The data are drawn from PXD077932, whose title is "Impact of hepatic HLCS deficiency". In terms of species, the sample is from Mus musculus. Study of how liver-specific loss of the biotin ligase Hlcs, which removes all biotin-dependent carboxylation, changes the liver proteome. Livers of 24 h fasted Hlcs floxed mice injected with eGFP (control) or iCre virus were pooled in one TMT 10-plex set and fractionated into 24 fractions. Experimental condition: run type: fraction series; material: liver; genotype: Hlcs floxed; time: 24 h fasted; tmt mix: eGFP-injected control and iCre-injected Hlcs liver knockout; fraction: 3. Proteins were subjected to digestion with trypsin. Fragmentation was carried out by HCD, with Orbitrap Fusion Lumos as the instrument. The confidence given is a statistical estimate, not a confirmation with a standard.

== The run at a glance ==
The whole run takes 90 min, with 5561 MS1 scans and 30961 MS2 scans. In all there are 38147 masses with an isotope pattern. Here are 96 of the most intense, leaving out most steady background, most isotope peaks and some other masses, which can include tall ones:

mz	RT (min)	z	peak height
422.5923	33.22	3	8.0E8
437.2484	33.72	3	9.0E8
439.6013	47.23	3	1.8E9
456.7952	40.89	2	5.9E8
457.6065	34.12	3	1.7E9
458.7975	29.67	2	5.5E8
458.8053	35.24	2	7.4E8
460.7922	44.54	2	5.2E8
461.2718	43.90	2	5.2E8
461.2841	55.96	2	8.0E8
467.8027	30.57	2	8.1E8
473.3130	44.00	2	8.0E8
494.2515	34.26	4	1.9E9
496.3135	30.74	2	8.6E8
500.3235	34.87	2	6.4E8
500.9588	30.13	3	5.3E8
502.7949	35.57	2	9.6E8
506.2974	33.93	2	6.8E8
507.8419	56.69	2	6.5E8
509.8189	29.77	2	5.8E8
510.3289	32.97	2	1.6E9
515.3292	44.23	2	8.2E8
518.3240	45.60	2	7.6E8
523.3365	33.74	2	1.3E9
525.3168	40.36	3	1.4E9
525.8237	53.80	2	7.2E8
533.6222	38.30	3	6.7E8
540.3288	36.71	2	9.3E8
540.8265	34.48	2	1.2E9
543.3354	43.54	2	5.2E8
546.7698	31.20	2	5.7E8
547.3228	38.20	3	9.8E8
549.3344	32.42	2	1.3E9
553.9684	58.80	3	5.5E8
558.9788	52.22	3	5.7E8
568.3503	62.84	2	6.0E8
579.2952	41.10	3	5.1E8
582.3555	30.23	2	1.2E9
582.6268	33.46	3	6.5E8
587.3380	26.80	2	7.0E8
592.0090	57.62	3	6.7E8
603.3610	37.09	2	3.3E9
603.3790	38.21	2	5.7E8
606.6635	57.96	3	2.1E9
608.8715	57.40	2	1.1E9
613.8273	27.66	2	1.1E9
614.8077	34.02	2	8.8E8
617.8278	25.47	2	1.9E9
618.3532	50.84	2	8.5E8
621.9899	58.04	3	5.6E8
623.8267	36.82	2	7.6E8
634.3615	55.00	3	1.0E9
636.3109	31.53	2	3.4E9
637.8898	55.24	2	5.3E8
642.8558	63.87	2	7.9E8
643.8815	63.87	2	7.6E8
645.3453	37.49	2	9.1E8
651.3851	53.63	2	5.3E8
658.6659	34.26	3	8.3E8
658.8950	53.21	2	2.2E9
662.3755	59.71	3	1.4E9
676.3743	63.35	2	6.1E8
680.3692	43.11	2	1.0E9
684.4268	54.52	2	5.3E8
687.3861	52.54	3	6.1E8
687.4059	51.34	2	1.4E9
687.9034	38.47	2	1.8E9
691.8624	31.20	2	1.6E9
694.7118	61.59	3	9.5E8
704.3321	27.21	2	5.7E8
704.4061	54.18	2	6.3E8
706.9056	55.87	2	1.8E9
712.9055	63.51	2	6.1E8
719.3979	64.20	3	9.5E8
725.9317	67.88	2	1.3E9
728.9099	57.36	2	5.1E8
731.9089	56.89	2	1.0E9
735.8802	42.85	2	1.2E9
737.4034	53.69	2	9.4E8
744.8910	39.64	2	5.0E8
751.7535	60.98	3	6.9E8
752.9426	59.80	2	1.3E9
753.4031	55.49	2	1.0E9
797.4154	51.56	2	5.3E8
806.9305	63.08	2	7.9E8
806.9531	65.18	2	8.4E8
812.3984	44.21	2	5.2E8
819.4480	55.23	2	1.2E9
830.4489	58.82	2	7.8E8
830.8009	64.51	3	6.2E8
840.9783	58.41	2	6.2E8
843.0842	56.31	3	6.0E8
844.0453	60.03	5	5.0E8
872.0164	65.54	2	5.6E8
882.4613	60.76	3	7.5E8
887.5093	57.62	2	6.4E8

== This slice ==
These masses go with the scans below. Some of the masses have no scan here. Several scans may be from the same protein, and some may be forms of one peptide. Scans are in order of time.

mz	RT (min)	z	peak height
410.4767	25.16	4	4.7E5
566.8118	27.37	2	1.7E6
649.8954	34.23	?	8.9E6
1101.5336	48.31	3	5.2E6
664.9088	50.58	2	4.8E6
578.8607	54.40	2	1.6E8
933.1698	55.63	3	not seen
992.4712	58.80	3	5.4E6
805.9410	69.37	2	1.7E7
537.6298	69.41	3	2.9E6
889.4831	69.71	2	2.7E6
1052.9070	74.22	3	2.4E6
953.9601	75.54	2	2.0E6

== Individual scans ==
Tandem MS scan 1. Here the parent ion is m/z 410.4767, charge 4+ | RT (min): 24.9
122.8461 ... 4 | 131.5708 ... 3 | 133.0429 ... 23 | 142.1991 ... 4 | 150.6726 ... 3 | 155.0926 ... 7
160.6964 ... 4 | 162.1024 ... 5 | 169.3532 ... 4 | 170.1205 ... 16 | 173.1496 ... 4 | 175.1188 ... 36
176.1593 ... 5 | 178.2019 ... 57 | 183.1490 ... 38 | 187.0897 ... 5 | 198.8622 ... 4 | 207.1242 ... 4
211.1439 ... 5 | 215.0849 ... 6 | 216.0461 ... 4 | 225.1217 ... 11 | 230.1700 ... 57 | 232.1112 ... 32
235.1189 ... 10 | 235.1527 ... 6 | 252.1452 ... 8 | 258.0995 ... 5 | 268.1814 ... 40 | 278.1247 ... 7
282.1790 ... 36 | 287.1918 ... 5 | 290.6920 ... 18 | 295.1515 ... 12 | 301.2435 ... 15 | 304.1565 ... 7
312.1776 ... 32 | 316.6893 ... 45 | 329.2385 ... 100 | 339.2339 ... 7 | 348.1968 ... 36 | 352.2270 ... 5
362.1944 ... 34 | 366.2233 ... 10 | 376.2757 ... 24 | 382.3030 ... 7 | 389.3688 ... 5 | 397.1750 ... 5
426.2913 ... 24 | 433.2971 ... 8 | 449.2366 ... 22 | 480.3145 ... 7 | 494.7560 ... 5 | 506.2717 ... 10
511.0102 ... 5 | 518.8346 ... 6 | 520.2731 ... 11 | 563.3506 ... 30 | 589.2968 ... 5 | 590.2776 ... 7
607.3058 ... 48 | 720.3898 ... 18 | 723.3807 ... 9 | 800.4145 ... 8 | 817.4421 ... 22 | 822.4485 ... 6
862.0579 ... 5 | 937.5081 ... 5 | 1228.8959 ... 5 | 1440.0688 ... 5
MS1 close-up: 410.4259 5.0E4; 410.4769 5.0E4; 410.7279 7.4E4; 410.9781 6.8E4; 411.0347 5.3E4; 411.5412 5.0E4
What each peak is:
- 133.0429: imm C(cam)
- 175.1188: y1
- 183.1490: internal PI-CO
- 207.1242: internal PH-CO
- 211.1439: internal PI
- 225.1217: y3 2+
- 230.1700: tag ion
- 235.1189: internal PH
- 282.1790: b3 2+
- 295.1515: y2-NH3
- 301.2435: a1
- 304.1565: y5 2+
- 312.1776: y2
- 329.2385: b1
- 362.1944: b4 2+
- 426.2913: b2
- 449.2366: y3
- 506.2717: internal PISAH
- 520.2731: y4
- 563.3506: b3
- 589.2968: y5-H2O
- 590.2776: y5-NH3
- 607.3058: y5
- 720.3898: y6
- 723.3807: b4
- 800.4145: y7-NH3
- 817.4421: y7
- 822.4485: b5
Top candidate: [+229.1629]-VPHC[+57.0215]VPISAHHR
Chance of being right: 99%
Protein: Developmentally-regulated GTP-binding protein 1 (Drg1, P32233)

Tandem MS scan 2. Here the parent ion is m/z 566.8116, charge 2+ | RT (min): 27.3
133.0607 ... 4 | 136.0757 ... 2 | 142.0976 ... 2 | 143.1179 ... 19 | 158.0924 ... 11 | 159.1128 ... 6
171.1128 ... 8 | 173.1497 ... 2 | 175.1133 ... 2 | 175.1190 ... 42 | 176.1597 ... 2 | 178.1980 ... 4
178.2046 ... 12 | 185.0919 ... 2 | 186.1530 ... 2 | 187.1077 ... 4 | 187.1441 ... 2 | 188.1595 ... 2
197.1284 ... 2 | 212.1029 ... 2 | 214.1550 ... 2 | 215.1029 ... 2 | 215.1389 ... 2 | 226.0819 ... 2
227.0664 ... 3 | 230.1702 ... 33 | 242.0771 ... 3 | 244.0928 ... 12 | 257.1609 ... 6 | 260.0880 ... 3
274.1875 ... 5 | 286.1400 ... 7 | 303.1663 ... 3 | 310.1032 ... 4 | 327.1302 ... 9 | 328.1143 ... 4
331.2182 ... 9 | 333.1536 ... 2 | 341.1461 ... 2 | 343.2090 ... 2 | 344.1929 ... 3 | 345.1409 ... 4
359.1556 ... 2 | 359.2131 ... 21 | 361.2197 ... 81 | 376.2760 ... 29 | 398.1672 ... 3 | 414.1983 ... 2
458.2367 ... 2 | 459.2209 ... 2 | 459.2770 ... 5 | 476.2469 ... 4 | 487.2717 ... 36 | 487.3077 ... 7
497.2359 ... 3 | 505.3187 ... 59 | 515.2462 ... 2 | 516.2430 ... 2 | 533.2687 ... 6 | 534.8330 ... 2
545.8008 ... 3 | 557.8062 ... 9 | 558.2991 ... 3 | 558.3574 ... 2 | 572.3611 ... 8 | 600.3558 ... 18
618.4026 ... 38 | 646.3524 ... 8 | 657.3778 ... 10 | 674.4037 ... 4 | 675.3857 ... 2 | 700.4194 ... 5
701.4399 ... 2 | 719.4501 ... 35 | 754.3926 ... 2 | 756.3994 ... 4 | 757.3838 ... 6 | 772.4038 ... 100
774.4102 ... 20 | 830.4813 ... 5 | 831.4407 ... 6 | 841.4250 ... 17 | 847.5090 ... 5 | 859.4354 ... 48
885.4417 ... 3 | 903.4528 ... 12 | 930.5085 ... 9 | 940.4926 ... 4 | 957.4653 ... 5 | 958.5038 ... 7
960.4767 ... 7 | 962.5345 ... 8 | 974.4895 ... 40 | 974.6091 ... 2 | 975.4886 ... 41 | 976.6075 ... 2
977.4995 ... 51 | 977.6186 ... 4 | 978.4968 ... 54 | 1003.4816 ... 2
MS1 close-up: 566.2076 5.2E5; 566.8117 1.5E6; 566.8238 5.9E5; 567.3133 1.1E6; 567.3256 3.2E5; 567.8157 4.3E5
What each peak is:
- 143.1179: internal IG-CO
- 158.0924: y1-NH3
- 159.1128: internal SV-CO
- 171.1128: internal IG
- 175.1190: y1
- 187.1077: internal SV
- 230.1702: tag ion
- 242.0771: internal GDS-H2O
- 257.1609: y2-NH3
- 260.0880: internal GDS
- 274.1875: y2
- 286.1400: internal IGD
- 331.2182: a1
- 343.2090: y3-H2O
- 344.1929: y3-NH3
- 359.1556: internal GDSV
- 359.2131: b1
- 361.2197: y3
- 414.1983: internal QIGD
- 458.2367: y4-H2O
- 459.2209: y4-NH3
- 459.2770: a2
- 476.2469: y4
- 487.2717: b2
- 516.2430: y5-NH3
- 533.2687: y5
- 557.8062: p-H2O 2+
- 558.2991: p-NH3 2+
- 572.3611: a3
- 600.3558: b3
- 646.3524: y6
- 657.3778: b4
- 754.3926: b5-H2O
- 756.3994: y7-H2O
- 757.3838: y7-NH3
- 772.4038: b5
- 774.4102: y7
- 831.4407: a6
- 841.4250: b6-H2O
- 859.4354: b6
- 930.5085: a7
- 940.4926: b7-H2O
- 958.5038: b7
Top candidate: [+229.1629]-EQIGDSVR
Chance of being right: 99%
Protein: Interferon alpha/beta receptor 2 (Ifnar2, O35664)

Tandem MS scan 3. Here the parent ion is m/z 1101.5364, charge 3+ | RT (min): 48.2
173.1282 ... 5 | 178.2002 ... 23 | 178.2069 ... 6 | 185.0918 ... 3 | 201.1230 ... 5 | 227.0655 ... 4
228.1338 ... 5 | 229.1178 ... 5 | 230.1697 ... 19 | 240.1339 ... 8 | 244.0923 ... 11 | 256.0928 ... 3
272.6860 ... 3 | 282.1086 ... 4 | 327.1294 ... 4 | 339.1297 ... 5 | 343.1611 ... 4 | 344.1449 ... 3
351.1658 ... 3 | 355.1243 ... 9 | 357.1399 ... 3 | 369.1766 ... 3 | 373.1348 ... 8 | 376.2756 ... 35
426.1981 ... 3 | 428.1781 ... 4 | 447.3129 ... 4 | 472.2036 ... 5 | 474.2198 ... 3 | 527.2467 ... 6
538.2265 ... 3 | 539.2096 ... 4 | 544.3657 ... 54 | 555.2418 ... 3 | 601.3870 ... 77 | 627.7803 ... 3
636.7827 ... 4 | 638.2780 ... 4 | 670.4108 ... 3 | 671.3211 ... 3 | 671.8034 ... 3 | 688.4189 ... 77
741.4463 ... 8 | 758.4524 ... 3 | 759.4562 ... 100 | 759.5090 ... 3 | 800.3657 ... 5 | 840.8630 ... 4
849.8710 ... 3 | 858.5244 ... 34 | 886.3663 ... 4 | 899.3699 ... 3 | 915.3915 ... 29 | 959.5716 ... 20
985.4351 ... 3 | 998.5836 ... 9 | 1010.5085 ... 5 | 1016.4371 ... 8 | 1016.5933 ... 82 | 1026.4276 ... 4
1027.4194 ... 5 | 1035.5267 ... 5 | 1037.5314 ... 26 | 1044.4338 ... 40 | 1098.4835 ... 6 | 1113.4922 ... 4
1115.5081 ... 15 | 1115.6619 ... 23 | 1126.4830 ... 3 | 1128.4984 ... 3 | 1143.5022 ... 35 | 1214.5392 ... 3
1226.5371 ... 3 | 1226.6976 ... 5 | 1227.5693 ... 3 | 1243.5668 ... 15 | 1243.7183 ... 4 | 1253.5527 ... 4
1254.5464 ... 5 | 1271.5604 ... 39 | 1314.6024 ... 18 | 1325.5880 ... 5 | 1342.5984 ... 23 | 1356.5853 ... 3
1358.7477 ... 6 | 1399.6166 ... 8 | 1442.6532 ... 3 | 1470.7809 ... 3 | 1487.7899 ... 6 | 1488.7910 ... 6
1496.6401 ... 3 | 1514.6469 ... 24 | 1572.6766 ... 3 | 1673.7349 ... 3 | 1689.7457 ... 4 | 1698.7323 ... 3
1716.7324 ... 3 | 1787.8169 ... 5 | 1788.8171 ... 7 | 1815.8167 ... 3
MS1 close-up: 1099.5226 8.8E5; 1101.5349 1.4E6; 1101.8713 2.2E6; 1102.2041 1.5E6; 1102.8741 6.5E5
What each peak is:
- 173.1282: internal TV-CO
- 201.1230: internal TV
- 228.1338: internal VQ
- 229.1178: internal EV
- 230.1697: tag ion
- 244.0923: internal DQ
- 272.6860: y3 2+
- 343.1611: internal DQV
- 344.1449: internal DEV
- 355.1243: internal EDQ-H2O
- 373.1348: internal EDQ
- 376.2756: y1
- 447.3129: y2
- 472.2036: internal DEVQ
- 544.3657: y3
- 601.3870: y4
- 670.4108: y5-H2O
- 671.3211: b7
- 671.8034: b13 2+
- 688.4189: y5
- 741.4463: y6-H2O
- 759.4562: y6
- 800.3657: b8
- 849.8710: b17-H2O 2+
- 858.5244: y7
- 915.3915: b9
- 959.5716: y8
- 998.5836: y9-H2O
- 1016.4371: a10
- 1016.5933: y9
- 1026.4276: b10-H2O
- 1044.4338: b10
- 1115.5081: a11
- 1115.6619: y10
- 1126.4830: b11-NH3
- 1143.5022: b11
- 1214.5392: b24-NH3 2+
- 1226.6976: y11-NH3
- 1243.5668: a12
- 1243.7183: y11
- 1253.5527: b12-H2O
- 1254.5464: b12-H2O 13C
- 1271.5604: b12
- 1314.6024: a13
- 1342.5984: b13
- 1358.7477: y12
- 1399.6166: b14
- 1487.7899: y13
- 1488.7910: y13 13C
- 1496.6401: b15-H2O
- 1514.6469: b15
- 1698.7323: b17-H2O
- 1716.7324: b17
- 1787.8169: a18
- 1788.8171: a18 13C
- 1815.8167: b18
Top candidate: GTGGNQREDEVQAGDTTVEDQVGTVASGPAK[+229.1629]
Chance of being right: 99%
Protein: Leucine-rich repeat flightless-interacting protein 1 (Lrrfip1, Q3UZ39)

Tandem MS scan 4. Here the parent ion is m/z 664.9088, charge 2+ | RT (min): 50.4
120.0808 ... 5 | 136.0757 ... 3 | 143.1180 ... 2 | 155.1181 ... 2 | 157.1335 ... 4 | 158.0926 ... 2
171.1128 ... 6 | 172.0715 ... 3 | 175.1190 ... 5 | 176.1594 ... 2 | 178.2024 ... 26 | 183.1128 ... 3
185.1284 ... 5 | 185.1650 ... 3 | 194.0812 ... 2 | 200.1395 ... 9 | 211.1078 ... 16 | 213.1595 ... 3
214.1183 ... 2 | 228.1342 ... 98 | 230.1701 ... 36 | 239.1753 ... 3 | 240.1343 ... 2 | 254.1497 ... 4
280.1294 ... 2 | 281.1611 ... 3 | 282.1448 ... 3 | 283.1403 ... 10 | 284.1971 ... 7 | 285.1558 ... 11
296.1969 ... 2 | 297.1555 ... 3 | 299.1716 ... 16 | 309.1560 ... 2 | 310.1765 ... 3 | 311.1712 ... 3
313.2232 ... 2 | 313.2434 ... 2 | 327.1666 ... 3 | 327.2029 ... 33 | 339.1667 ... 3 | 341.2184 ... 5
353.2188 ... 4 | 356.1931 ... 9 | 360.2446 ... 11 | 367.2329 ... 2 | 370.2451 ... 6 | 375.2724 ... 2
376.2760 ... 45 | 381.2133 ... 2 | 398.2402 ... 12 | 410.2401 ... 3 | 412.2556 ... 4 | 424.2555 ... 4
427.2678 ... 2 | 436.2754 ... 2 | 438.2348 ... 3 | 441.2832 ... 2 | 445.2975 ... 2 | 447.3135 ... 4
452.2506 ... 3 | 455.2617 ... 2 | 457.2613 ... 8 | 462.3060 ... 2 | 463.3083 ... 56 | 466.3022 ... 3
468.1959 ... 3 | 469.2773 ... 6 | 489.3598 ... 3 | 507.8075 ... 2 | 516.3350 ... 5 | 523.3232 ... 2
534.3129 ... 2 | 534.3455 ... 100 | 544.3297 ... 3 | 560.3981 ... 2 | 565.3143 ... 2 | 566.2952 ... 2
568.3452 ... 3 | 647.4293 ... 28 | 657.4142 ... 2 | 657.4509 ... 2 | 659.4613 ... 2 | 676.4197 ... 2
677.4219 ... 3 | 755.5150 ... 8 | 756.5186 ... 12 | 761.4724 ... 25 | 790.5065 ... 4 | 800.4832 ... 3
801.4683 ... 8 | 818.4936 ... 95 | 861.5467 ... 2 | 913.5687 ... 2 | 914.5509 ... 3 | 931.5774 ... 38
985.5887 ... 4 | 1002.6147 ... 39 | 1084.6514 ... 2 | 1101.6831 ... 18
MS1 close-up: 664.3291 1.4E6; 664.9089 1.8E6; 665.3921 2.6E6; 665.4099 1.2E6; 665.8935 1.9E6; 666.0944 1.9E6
What each peak is:
- 143.1180: internal VA-CO
- 157.1335: internal AL-CO
- 171.1128: internal VA
- 172.0715: internal GN
- 185.1284: internal AL
- 200.1395: a2
- 211.1078: b2-NH3
- 228.1342: b2
- 230.1701: tag ion
- 284.1971: internal VAL
- 285.1558: internal LGN
- 299.1716: internal QVA
- 310.1765: b3-NH3
- 327.2029: b3
- 341.2184: internal VALG
- 356.1931: internal ALGN
- 370.2451: a4
- 376.2760: y1
- 381.2133: b4-NH3
- 398.2402: b4
- 412.2556: internal QVAL
- 445.2975: y2-H2O
- 463.3083: y2
- 516.3350: y3-H2O
- 534.3455: y3
- 568.3452: b6
- 647.4293: y4
- 761.4724: y5
- 800.4832: y6-H2O
- 801.4683: y6-NH3
- 818.4936: y6
- 913.5687: y7-H2O
- 914.5509: y7-NH3
- 931.5774: y7
- 985.5887: y8-NH3
- 1002.6147: y8
- 1084.6514: y9-NH3
- 1101.6831: y9
Top candidate: VQVALGNIASK[+229.1629]
Chance of being right: 99%
Protein: Dynactin subunit 3 (Dctn3, Q9Z0Y1)

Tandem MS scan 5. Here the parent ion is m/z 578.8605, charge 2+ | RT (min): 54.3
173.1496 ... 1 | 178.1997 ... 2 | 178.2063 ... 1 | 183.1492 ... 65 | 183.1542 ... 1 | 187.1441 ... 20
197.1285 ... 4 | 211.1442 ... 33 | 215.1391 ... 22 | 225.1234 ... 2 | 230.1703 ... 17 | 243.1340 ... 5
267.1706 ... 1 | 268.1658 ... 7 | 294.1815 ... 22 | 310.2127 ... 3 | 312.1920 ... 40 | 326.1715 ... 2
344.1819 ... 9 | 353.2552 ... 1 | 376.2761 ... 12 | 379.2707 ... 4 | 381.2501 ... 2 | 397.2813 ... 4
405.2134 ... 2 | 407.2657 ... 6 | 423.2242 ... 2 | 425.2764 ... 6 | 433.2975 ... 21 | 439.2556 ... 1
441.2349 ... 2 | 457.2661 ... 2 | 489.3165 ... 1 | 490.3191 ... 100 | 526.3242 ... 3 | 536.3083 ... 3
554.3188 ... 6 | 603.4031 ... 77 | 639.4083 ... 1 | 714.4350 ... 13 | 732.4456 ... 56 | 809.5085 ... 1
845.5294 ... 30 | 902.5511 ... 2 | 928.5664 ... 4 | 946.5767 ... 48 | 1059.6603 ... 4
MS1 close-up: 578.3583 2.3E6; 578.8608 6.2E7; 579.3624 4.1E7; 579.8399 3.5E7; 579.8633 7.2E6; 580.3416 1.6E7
What each peak is:
- 215.1391: a2
- 225.1234: b2-H2O
- 230.1703: tag ion
- 243.1340: b2
- 294.1815: internal IPT-H2O
- 312.1920: internal IPT
- 376.2761: y1
- 425.2764: internal IIPT
- 490.3191: y2
Top candidate: LEIIPTNK[+229.1629]
Chance of being right: 25%
Protein: Interferon alpha/beta receptor 2 (Ifnar2, O35664), if the peptide is right

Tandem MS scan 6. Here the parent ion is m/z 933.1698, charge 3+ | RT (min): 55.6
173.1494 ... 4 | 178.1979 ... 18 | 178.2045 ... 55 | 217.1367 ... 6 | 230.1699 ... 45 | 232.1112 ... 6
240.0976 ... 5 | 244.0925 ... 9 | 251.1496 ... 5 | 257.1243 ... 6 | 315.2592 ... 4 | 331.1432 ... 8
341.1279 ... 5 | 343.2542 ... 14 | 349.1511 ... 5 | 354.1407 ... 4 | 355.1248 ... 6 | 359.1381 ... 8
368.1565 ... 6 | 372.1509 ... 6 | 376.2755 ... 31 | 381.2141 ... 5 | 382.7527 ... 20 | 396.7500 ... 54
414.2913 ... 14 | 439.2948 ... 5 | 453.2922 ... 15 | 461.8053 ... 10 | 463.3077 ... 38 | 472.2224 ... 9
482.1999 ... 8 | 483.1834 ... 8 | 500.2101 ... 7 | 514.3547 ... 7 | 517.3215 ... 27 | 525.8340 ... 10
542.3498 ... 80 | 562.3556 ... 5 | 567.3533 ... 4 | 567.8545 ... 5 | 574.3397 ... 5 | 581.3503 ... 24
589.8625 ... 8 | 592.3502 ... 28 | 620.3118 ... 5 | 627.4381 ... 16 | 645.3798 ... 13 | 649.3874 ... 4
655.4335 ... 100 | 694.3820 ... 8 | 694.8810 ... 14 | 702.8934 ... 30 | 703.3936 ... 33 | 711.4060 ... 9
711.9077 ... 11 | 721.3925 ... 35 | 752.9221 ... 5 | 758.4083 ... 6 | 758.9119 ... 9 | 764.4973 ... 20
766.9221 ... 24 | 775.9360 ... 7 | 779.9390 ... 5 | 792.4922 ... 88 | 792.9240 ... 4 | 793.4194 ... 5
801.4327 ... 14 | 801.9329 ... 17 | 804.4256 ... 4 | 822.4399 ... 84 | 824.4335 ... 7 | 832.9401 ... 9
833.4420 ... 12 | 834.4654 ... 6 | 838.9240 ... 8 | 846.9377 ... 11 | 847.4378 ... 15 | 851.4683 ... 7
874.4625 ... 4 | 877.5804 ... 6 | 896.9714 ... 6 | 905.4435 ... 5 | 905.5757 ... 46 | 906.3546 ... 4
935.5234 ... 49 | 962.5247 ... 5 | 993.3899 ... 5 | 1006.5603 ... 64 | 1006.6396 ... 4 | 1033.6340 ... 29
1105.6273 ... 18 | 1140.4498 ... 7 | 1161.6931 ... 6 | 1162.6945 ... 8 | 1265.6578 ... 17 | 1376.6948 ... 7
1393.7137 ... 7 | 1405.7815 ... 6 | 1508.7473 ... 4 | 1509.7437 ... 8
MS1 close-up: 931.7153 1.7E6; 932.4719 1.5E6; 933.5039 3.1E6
What each peak is:
- 230.1699: tag ion
- 244.0925: internal QD
- 251.1496: internal IH
- 257.1243: internal QQ
- 315.2592: a1
- 331.1432: internal C[+57.0215]VA
- 343.2542: b1
- 372.1509: internal QQD
- 376.2755: y1
- 396.7500: b5 2+
- 414.2913: b2
- 453.2922: b6 2+
- 463.3077: y2
- 500.2101: internal QQQD
- 514.3547: a3
- 517.3215: b7 2+
- 542.3498: b3
- 574.3397: y3-H2O
- 581.3503: b8 2+
- 592.3502: y3
- 627.4381: a4
- 645.3798: b9 2+
- 655.4335: b4
- 694.3820: b10-NH3 2+
- 702.8934: b10 2+
- 703.3936: b10 2+ 13C
- 721.3925: y4
- 758.4083: b11-NH3 2+
- 758.9119: b11-NH3 2+ 13C
- 764.4973: a5
- 766.9221: b11 2+
- 792.4922: b5
- 804.4256: y5-H2O
- 822.4399: y5
- 846.9377: b12 2+
- 847.4378: b12 2+ 13C
- 877.5804: a6
- 905.5757: b6
- 935.5234: y6
- 1006.5603: y7
- 1033.6340: b7
- 1105.6273: y8
- 1161.6931: b8
- 1162.6945: b8 13C
- 1265.6578: y9
- 1376.6948: y10-NH3
- 1393.7137: y10
- 1508.7473: y11
Top candidate: [+229.1629]-LAQIHIQQQDQC[+57.0215]VAITEESK[+229.1629]
Chance of being right: 99%
Protein: Dynactin subunit 3 (Dctn3, Q9Z0Y1)

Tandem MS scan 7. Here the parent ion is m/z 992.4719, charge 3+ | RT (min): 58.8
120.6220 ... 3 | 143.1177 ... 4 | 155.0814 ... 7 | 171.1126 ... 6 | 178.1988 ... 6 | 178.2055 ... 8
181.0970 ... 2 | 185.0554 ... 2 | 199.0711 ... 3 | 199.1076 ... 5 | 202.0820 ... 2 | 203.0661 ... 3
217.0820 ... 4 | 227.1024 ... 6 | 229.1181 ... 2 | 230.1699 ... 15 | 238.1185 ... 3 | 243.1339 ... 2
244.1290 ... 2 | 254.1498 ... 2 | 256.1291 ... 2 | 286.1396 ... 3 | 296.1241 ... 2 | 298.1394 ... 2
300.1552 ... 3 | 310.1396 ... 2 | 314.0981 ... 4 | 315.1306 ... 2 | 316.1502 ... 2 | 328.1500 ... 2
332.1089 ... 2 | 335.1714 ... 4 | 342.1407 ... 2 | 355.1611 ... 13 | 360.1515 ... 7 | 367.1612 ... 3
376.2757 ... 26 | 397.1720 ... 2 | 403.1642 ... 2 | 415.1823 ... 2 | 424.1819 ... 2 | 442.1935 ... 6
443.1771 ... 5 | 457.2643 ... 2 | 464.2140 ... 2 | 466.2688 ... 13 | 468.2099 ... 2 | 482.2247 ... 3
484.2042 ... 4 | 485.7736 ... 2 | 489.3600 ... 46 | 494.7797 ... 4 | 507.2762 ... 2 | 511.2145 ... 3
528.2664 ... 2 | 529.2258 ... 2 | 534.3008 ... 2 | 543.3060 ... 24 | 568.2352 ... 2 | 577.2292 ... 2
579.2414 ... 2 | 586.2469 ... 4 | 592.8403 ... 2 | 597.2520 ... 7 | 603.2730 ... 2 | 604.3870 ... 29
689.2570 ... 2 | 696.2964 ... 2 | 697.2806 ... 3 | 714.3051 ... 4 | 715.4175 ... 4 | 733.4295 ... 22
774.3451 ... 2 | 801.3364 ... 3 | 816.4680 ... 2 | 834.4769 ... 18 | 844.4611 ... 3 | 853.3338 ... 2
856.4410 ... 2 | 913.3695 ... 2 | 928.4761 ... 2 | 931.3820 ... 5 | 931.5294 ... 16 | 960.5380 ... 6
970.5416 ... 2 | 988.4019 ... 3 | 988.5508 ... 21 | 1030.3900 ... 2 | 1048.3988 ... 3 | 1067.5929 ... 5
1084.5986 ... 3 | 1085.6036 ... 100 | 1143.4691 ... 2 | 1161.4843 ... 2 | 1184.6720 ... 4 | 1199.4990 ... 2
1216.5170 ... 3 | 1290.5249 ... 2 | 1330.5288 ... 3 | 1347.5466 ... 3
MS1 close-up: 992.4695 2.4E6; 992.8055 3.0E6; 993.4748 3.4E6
What each peak is:
- 143.1177: internal GL-CO
- 155.0814: internal PG
- 171.1126: internal GL
- 181.0970: internal PT-H2O
- 185.0554: internal DS-H2O
- 199.0711: internal SE-H2O
- 199.1076: internal PT
- 202.0820: internal SN
- 203.0661: internal DS
- 217.0820: internal SE
- 227.1024: internal PE
- 229.1181: internal LD
- 230.1699: tag ion
- 238.1185: internal GPT-H2O
- 243.1339: internal LE
- 254.1498: internal VPG
- 256.1291: internal GPT
- 286.1396: internal GLD
- 298.1394: internal LDS-H2O
- 300.1552: internal LEG
- 310.1396: internal PTE-H2O
- 314.0981: internal DSE-H2O
- 316.1502: internal LDS
- 328.1500: internal PTE
- 332.1089: internal DSE
- 342.1407: b4-H2O
- 355.1611: internal PEQ
- 360.1515: b4
- 376.2757: y1
- 403.1642: internal C[+57.0215]LE
- 415.1823: internal EGLD
- 442.1935: internal SPEQ
- 443.1771: internal PTED
- 457.2643: y6-H2O 2+
- 466.2688: y6 2+
- 482.2247: internal PGPTE
- 485.7736: y7-H2O 2+
- 489.3600: y2
- 494.7797: y7 2+
- 529.2258: internal PEQSS
- 534.3008: y8-H2O 2+
- 543.3060: y8 2+
- 568.2352: b6-H2O
- 586.2469: b6
- 592.8403: y9 2+
- 597.2520: internal PGPTED
- 604.3870: y3
- 689.2570: internal PEQSSC[+57.0215]
- 696.2964: b7-H2O
- 697.2806: b7-NH3
- 714.3051: b7
- 715.4175: y4-H2O
- 733.4295: y4
- 801.3364: b8
- 816.4680: y5-H2O
- 834.4769: y5
- 931.5294: y6
- 970.5416: y7-H2O
- 988.5508: y7
- 1030.3900: b10-H2O
- 1048.3988: b10
- 1067.5929: y8-H2O
- 1085.6036: y8
- 1143.4691: b11-H2O
- 1161.4843: b11
- 1184.6720: y9
- 1290.5249: b12
- 1330.5288: b13-NH3
- 1347.5466: b13
Top candidate: ASNSPEQSSC[+57.0215]LEGLDSEVPGPTEDLK[+229.1629]
Chance of being right: 99%
Protein: Leucine-rich repeat flightless-interacting protein 1 (Lrrfip1, Q3UZ39)

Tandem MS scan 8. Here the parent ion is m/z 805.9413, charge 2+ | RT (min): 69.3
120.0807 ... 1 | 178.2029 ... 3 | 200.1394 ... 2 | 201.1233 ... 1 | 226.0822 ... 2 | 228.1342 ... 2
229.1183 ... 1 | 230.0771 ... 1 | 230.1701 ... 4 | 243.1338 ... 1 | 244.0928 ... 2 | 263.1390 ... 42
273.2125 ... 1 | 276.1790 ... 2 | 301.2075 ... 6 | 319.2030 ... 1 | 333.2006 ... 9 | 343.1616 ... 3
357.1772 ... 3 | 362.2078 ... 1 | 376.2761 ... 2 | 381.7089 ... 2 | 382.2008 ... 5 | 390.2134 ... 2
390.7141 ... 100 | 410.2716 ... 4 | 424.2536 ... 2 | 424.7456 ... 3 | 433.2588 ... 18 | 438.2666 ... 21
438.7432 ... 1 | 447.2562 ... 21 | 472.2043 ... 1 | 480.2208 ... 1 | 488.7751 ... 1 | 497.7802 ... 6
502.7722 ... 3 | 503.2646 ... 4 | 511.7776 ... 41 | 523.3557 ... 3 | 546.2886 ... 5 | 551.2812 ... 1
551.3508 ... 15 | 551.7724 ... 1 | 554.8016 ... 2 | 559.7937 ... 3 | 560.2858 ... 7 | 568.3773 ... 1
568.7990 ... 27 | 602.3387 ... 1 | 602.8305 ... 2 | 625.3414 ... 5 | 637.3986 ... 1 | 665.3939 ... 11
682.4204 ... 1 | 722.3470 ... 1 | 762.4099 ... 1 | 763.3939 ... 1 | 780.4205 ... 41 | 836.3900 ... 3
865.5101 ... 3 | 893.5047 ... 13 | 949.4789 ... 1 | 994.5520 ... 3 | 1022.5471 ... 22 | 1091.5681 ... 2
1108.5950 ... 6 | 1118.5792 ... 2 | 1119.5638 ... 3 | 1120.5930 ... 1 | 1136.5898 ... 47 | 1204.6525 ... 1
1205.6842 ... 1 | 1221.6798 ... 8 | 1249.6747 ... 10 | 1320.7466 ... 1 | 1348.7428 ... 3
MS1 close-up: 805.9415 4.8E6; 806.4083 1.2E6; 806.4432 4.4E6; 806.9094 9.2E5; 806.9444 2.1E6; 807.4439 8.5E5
What each peak is:
- 120.0807: imm F
- 200.1394: internal LN-CO
- 201.1233: internal DL-CO
- 226.0822: internal EN-H2O
- 228.1342: internal LN
- 229.1183: internal DL
- 230.0771: internal ND
- 230.1701: tag ion
- 243.1338: internal LE
- 244.0928: internal EN
- 263.1390: y2
- 273.2125: a1
- 301.2075: b1
- 343.1616: internal LND
- 357.1772: internal LEN
- 362.2078: y3
- 410.2716: a2
- 424.2536: internal NIVP
- 438.2666: b2
- 438.7432: b6-NH3 2+
- 447.2562: b6 2+
- 472.2043: internal NDLE
- 480.2208: internal HLND
- 502.7722: b7-H2O 2+
- 503.2646: b7-NH3 2+
- 511.7776: b7 2+
- 523.3557: a3
- 551.3508: b3
- 559.7937: b8-H2O 2+
- 560.2858: b8-NH3 2+
- 568.7990: b8 2+
- 625.3414: b9 2+
- 637.3986: a4
- 665.3939: b4
- 762.4099: b5-H2O
- 763.3939: b5-NH3
- 780.4205: b5
- 865.5101: a6
- 893.5047: b6
- 994.5520: a7
- 1022.5471: b7
- 1108.5950: a8
- 1118.5792: b8-H2O
- 1119.5638: b8-NH3
- 1136.5898: b8
- 1221.6798: a9
- 1249.6747: b9
- 1320.7466: a10
- 1348.7428: b10
Top candidate: [+229.1629]-AHLNDLENIVPF
Chance of being right: 99%
Protein: Microsomal glutathione S-transferase 1 (Mgst1, Q91VS7)

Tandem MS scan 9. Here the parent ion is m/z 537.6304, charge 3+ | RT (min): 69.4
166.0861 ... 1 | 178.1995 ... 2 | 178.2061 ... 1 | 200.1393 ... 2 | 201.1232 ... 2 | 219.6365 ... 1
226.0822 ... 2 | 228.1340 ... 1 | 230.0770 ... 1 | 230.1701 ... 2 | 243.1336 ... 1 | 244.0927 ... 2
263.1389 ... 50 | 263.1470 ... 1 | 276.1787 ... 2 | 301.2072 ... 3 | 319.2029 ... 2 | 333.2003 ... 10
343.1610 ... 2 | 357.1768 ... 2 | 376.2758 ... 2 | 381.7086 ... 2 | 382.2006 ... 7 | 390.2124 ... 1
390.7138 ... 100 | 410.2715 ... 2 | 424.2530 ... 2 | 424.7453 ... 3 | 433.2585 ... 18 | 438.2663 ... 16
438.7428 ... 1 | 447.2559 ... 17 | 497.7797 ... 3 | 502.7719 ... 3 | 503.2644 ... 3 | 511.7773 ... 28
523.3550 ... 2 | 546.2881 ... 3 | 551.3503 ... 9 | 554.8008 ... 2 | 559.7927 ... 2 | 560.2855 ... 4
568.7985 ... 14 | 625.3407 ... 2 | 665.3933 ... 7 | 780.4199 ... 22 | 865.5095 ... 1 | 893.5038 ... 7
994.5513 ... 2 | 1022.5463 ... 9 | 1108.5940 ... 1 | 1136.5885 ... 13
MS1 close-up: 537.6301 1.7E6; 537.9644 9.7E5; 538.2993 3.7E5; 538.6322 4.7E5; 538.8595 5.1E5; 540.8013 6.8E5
Same neutral mass as scan 8, in a different charge state and at about the same time. Recurring here: that scan's b6, b6 2+, b7, b7 2+, b8, b8 2+, b9 2+ and y2.
What each peak is:
- 166.0861: y1
- 200.1393: internal LN-CO
- 219.6365: b2 2+
- 226.0822: internal EN-H2O
- 228.1340: internal LN
- 230.0770: internal ND
- 230.1701: tag ion
- 243.1336: internal LE
- 244.0927: internal EN
- 263.1389: y2
- 276.1787: b3 2+
- 301.2072: b1
- 333.2003: b4 2+
- 343.1610: internal LND
- 357.1768: internal LEN
- 381.7086: b5-H2O 2+
- 382.2006: b5-NH3 2+
- 390.7138: b5 2+
- 410.2715: a2
- 424.2530: internal NIVP
- 438.2663: b2
- 438.7428: b6-NH3 2+
- 447.2559: b6 2+
- 502.7719: b7-H2O 2+
- 503.2644: b7-NH3 2+
- 511.7773: b7 2+
- 523.3550: a3
- 551.3503: b3
- 559.7927: b8-H2O 2+
- 560.2855: b8-NH3 2+
- 568.7985: b8 2+
- 625.3407: b9 2+
- 665.3933: b4
- 780.4199: b5
- 865.5095: a6
- 893.5038: b6
- 994.5513: a7
- 1022.5463: b7
- 1108.5940: a8
- 1136.5885: b8
Top candidate: [+229.1629]-AHLNDLENIVPF
Chance of being right: 99%
Protein: Microsomal glutathione S-transferase 1 (Mgst1, Q91VS7)

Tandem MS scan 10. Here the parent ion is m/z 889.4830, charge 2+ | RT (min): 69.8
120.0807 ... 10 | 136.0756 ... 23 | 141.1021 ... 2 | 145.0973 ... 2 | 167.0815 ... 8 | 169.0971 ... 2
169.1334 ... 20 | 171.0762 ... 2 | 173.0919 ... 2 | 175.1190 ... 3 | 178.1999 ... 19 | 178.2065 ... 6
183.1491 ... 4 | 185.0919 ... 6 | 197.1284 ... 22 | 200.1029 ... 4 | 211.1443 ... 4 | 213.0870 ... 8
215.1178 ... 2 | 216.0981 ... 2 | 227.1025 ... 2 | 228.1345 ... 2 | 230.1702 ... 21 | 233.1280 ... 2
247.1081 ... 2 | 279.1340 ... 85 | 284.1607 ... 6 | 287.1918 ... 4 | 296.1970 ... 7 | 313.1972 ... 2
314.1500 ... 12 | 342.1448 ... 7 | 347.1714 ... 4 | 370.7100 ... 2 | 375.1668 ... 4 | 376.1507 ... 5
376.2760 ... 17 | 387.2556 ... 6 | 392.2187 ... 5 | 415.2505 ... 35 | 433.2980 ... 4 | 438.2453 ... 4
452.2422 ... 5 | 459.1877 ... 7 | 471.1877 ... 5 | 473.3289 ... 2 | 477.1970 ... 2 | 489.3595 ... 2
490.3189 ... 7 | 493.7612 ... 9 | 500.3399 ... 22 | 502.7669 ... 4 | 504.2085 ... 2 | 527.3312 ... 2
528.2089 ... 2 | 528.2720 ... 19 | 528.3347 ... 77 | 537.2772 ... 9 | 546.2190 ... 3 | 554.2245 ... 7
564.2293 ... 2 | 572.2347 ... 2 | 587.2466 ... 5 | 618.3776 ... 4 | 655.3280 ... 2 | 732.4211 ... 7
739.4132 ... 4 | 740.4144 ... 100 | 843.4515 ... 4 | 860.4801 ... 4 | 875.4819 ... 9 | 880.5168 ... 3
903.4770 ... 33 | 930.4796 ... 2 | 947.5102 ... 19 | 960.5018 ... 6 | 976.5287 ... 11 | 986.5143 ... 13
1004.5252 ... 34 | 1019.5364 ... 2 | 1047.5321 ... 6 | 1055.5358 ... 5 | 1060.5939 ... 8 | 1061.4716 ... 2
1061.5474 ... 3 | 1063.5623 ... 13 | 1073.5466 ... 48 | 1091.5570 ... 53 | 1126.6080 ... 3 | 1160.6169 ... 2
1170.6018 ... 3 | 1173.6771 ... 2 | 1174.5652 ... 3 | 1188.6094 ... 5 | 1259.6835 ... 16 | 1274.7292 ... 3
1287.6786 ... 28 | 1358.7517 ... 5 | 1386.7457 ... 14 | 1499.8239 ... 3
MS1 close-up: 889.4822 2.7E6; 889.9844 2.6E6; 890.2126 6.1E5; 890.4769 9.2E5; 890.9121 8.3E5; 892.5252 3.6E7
What each peak is:
- 136.0756: imm Y
- 167.0815: internal SP-H2O
- 169.1334: internal PV-CO
- 183.1491: internal LP-CO
- 185.0919: internal SP
- 197.1284: internal PV
- 211.1443: internal LP
- 213.0870: internal PD
- 230.1702: tag ion
- 279.1340: y2
- 284.1607: internal SPV
- 287.1918: b1
- 296.1970: internal PVV
- 376.1507: internal PDY
- 387.2556: a2
- 392.2187: y3
- 415.2505: b2
- 477.1970: internal PDYT
- 500.3399: a3
- 528.3347: b3
- 564.2293: internal PDYTS
- 740.4144: b5
- 875.4819: y8
- 903.4770: b6
- 976.5287: a7
- 986.5143: b7-H2O
- 1004.5252: b7
- 1063.5623: a8
- 1073.5466: b8-H2O
- 1091.5570: b8
- 1160.6169: a9
- 1170.6018: b9-H2O
- 1188.6094: b9
- 1259.6835: a10
- 1287.6786: b10
- 1358.7517: a11
- 1386.7457: b11
- 1499.8239: b12
Top candidate: [+229.1629]-GQLPDYTSPVVLPY
Chance of being right: 99%
Protein: Developmentally-regulated GTP-binding protein 1 (Drg1, P32233)

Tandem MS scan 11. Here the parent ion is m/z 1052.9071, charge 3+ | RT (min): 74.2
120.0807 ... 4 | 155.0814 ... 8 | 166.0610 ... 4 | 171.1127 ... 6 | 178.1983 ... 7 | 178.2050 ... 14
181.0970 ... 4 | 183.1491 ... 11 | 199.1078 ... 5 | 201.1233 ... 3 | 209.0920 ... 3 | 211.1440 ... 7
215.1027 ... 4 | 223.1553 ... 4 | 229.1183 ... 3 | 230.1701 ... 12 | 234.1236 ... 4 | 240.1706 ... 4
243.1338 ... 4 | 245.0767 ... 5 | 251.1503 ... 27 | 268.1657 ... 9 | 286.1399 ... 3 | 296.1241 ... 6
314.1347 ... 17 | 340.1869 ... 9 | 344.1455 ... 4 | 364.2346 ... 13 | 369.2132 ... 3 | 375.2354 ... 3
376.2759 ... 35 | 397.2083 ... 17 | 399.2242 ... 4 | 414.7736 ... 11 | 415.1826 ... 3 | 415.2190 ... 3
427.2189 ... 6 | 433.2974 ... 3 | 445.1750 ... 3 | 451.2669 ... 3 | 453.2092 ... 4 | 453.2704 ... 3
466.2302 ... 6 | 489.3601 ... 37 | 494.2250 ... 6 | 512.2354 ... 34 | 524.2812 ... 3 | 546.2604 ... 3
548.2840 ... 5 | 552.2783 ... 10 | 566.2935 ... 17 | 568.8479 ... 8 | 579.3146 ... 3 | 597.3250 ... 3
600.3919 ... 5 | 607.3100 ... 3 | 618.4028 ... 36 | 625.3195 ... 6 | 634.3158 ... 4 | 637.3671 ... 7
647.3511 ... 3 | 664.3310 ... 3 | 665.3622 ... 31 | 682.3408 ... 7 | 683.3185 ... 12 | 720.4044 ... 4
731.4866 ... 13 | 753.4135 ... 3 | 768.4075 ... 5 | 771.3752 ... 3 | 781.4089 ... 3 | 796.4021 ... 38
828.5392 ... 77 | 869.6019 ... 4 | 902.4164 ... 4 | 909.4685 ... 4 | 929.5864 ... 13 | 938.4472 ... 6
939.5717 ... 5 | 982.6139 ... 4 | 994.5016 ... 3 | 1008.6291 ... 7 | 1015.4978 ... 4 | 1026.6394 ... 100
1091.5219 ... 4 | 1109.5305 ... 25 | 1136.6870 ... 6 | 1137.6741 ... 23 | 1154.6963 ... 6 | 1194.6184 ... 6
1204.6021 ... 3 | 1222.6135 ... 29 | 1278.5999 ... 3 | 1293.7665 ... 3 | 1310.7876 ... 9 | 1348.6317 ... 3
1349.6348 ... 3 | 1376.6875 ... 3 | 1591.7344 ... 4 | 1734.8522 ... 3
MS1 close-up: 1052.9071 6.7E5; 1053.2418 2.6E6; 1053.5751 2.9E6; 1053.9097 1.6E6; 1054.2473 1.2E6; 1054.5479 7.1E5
What each peak is:
- 155.0814: internal PG
- 171.1127: internal GL
- 181.0970: internal PT-H2O
- 183.1491: internal LP-CO
- 199.1078: internal PT
- 201.1233: internal IS
- 211.1440: internal LP
- 215.1027: internal DV
- 223.1553: a2
- 229.1183: internal DL
- 230.1701: tag ion
- 243.1338: internal LE
- 245.0767: internal ED
- 251.1503: b2
- 268.1657: internal LPG
- 286.1399: internal DLG
- 296.1241: internal PTD-H2O
- 314.1347: internal PTD
- 340.1869: internal PLE
- 364.2346: b3
- 376.2759: y1
- 397.2083: internal PGLE
- 414.7736: y5 2+
- 415.1826: internal GLED
- 415.2190: internal ISDV
- 427.2189: internal PTDL
- 445.1750: internal MPTD
- 451.2669: b4
- 453.2092: internal HISD
- 453.2704: internal PLEL
- 489.3601: y2
- 512.2354: internal PGLED
- 546.2604: b10-H2O 2+
- 548.2840: b5-H2O
- 566.2935: b5
- 568.8479: y8-H2O 2+
- 600.3919: y3-H2O
- 618.4028: y3
- 625.3195: internal PGLEDL
- 637.3671: a6
- 647.3511: b6-H2O
- 665.3622: b6
- 731.4866: y4
- 768.4075: a7
- 796.4021: b7
- 828.5392: y5
- 929.5864: y6
- 994.5016: b9
- 1008.6291: y7-H2O
- 1026.6394: y7
- 1091.5219: b10-H2O
- 1109.5305: b10
- 1136.6870: y8-H2O
- 1137.6741: y8-NH3
- 1154.6963: y8
- 1194.6184: a11
- 1204.6021: b11-H2O
- 1222.6135: b11
- 1293.7665: y10-NH3
- 1310.7876: y10
- 1376.6875: b13
Top candidate: IHISDVMPTDLPGLEDLGVQPTPLELK[+229.1629]
Chance of being right: 99%
Protein: NADH dehydrogenase [ubiquinone] 1 alpha subcomplex subunit 9, mitochondrial (Ndufa9, Q9DC69)

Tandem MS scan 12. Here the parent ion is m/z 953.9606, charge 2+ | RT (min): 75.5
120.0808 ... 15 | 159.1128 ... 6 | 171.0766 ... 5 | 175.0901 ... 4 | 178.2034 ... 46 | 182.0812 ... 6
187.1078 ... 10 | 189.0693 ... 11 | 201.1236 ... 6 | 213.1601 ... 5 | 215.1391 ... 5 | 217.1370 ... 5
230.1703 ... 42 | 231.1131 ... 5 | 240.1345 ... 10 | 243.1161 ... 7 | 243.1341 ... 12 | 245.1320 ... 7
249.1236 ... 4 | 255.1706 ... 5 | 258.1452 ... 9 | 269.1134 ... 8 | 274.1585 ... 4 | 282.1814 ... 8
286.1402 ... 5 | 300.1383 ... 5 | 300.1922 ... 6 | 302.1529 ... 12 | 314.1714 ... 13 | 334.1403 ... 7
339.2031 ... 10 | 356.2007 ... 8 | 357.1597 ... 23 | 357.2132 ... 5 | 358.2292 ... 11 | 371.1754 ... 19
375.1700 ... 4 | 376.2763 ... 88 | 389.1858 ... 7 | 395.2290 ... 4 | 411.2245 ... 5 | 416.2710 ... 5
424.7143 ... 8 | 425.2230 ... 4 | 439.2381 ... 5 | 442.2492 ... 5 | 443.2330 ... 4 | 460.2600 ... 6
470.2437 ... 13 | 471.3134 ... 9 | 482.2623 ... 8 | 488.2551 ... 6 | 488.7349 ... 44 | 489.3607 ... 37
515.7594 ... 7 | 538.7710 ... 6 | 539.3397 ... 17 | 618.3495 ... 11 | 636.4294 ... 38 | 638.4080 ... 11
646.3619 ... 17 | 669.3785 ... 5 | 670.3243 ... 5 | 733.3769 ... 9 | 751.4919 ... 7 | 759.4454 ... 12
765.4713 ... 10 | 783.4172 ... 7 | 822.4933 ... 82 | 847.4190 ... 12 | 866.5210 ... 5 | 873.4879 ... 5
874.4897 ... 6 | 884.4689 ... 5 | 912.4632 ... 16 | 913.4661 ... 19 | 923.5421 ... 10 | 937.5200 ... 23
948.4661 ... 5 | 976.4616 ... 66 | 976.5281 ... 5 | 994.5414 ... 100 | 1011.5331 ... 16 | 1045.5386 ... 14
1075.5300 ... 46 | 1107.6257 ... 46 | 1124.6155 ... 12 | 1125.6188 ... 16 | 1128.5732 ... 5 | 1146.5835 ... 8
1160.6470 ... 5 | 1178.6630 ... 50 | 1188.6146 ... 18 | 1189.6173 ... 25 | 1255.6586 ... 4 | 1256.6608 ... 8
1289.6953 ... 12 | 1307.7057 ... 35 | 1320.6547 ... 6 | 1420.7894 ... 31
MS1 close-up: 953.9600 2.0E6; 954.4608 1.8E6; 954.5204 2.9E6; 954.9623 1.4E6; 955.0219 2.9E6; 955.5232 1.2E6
What each peak is:
- 120.0808: imm F
- 182.0812: y1
- 230.1703: tag ion
- 269.1134: y2
- 358.2292: b1
- 471.3134: b2
- 618.3495: b3
- 669.3785: b4-CH4SO
- 733.3769: b4
- 783.4172: b5-CH4SO
- 847.4190: b5
- 912.4632: b6-CH4SO
- 913.4661: b6-CH4SO 13C
- 948.4661: a6
- 976.4616: b6
- 1011.5331: b7-CH4SO
- 1075.5300: b7
- 1124.6155: b8-CH4SO
- 1125.6188: b8-CH4SO 13C
- 1188.6146: b8
- 1189.6173: b8 13C
- 1255.6586: b9-CH4SO
Top candidate: [+229.1629]-QLM[+15.9949]DNEVLMAFTSY
Chance of being right: 99%
Protein: Microsomal glutathione S-transferase 1 (Mgst1, Q91VS7)

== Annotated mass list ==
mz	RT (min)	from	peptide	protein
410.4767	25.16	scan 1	[+229.1629]-VPHC[+57.0215]VPISAHHR	Drg1
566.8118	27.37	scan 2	[+229.1629]-EQIGDSVR	Ifnar2
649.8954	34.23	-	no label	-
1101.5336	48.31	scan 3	GTGGNQREDEVQAGDTTVEDQVGTVASGPAK[+229.1629]	Lrrfip1
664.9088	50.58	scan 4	VQVALGNIASK[+229.1629]	Dctn3
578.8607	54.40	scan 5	LEIIPTNK[+229.1629] (only a guess)	Ifnar2, if the peptide is right
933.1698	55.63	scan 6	[+229.1629]-LAQIHIQQQDQC[+57.0215]VAITEESK[+229.1629]	Dctn3
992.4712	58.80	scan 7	ASNSPEQSSC[+57.0215]LEGLDSEVPGPTEDLK[+229.1629]	Lrrfip1
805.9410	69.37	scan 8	[+229.1629]-AHLNDLENIVPF	Mgst1
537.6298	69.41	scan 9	[+229.1629]-AHLNDLENIVPF	Mgst1
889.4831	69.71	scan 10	[+229.1629]-GQLPDYTSPVVLPY	Drg1
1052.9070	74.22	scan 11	IHISDVMPTDLPGLEDLGVQPTPLELK[+229.1629]	Ndufa9
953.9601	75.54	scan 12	[+229.1629]-QLM[+15.9949]DNEVLMAFTSY	Mgst1

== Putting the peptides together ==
- Scans 1 and 10: 2 peptides of Developmentally-regulated GTP-binding protein 1 (Drg1, P32233). These scans cover residues 264-275 and 300-313 of its 367 residues.
- Scans 3 and 7: 2 peptides of Leucine-rich repeat flightless-interacting protein 1 (Lrrfip1, Q3UZ39). These scans cover residues 345-370 and 402-432 of its 729 residues.
- Scans 4 and 6: 2 peptides of Dynactin subunit 3 (Dctn3, Q9Z0Y1). These scans cover residues 40-50 and 129-148 of its 186 residues.
- Scans 8, 9 and 12: 2 peptides of Microsomal glutathione S-transferase 1 (Mgst1, Q91VS7). These scans cover residues 6-19 and 75-86 of its 155 residues.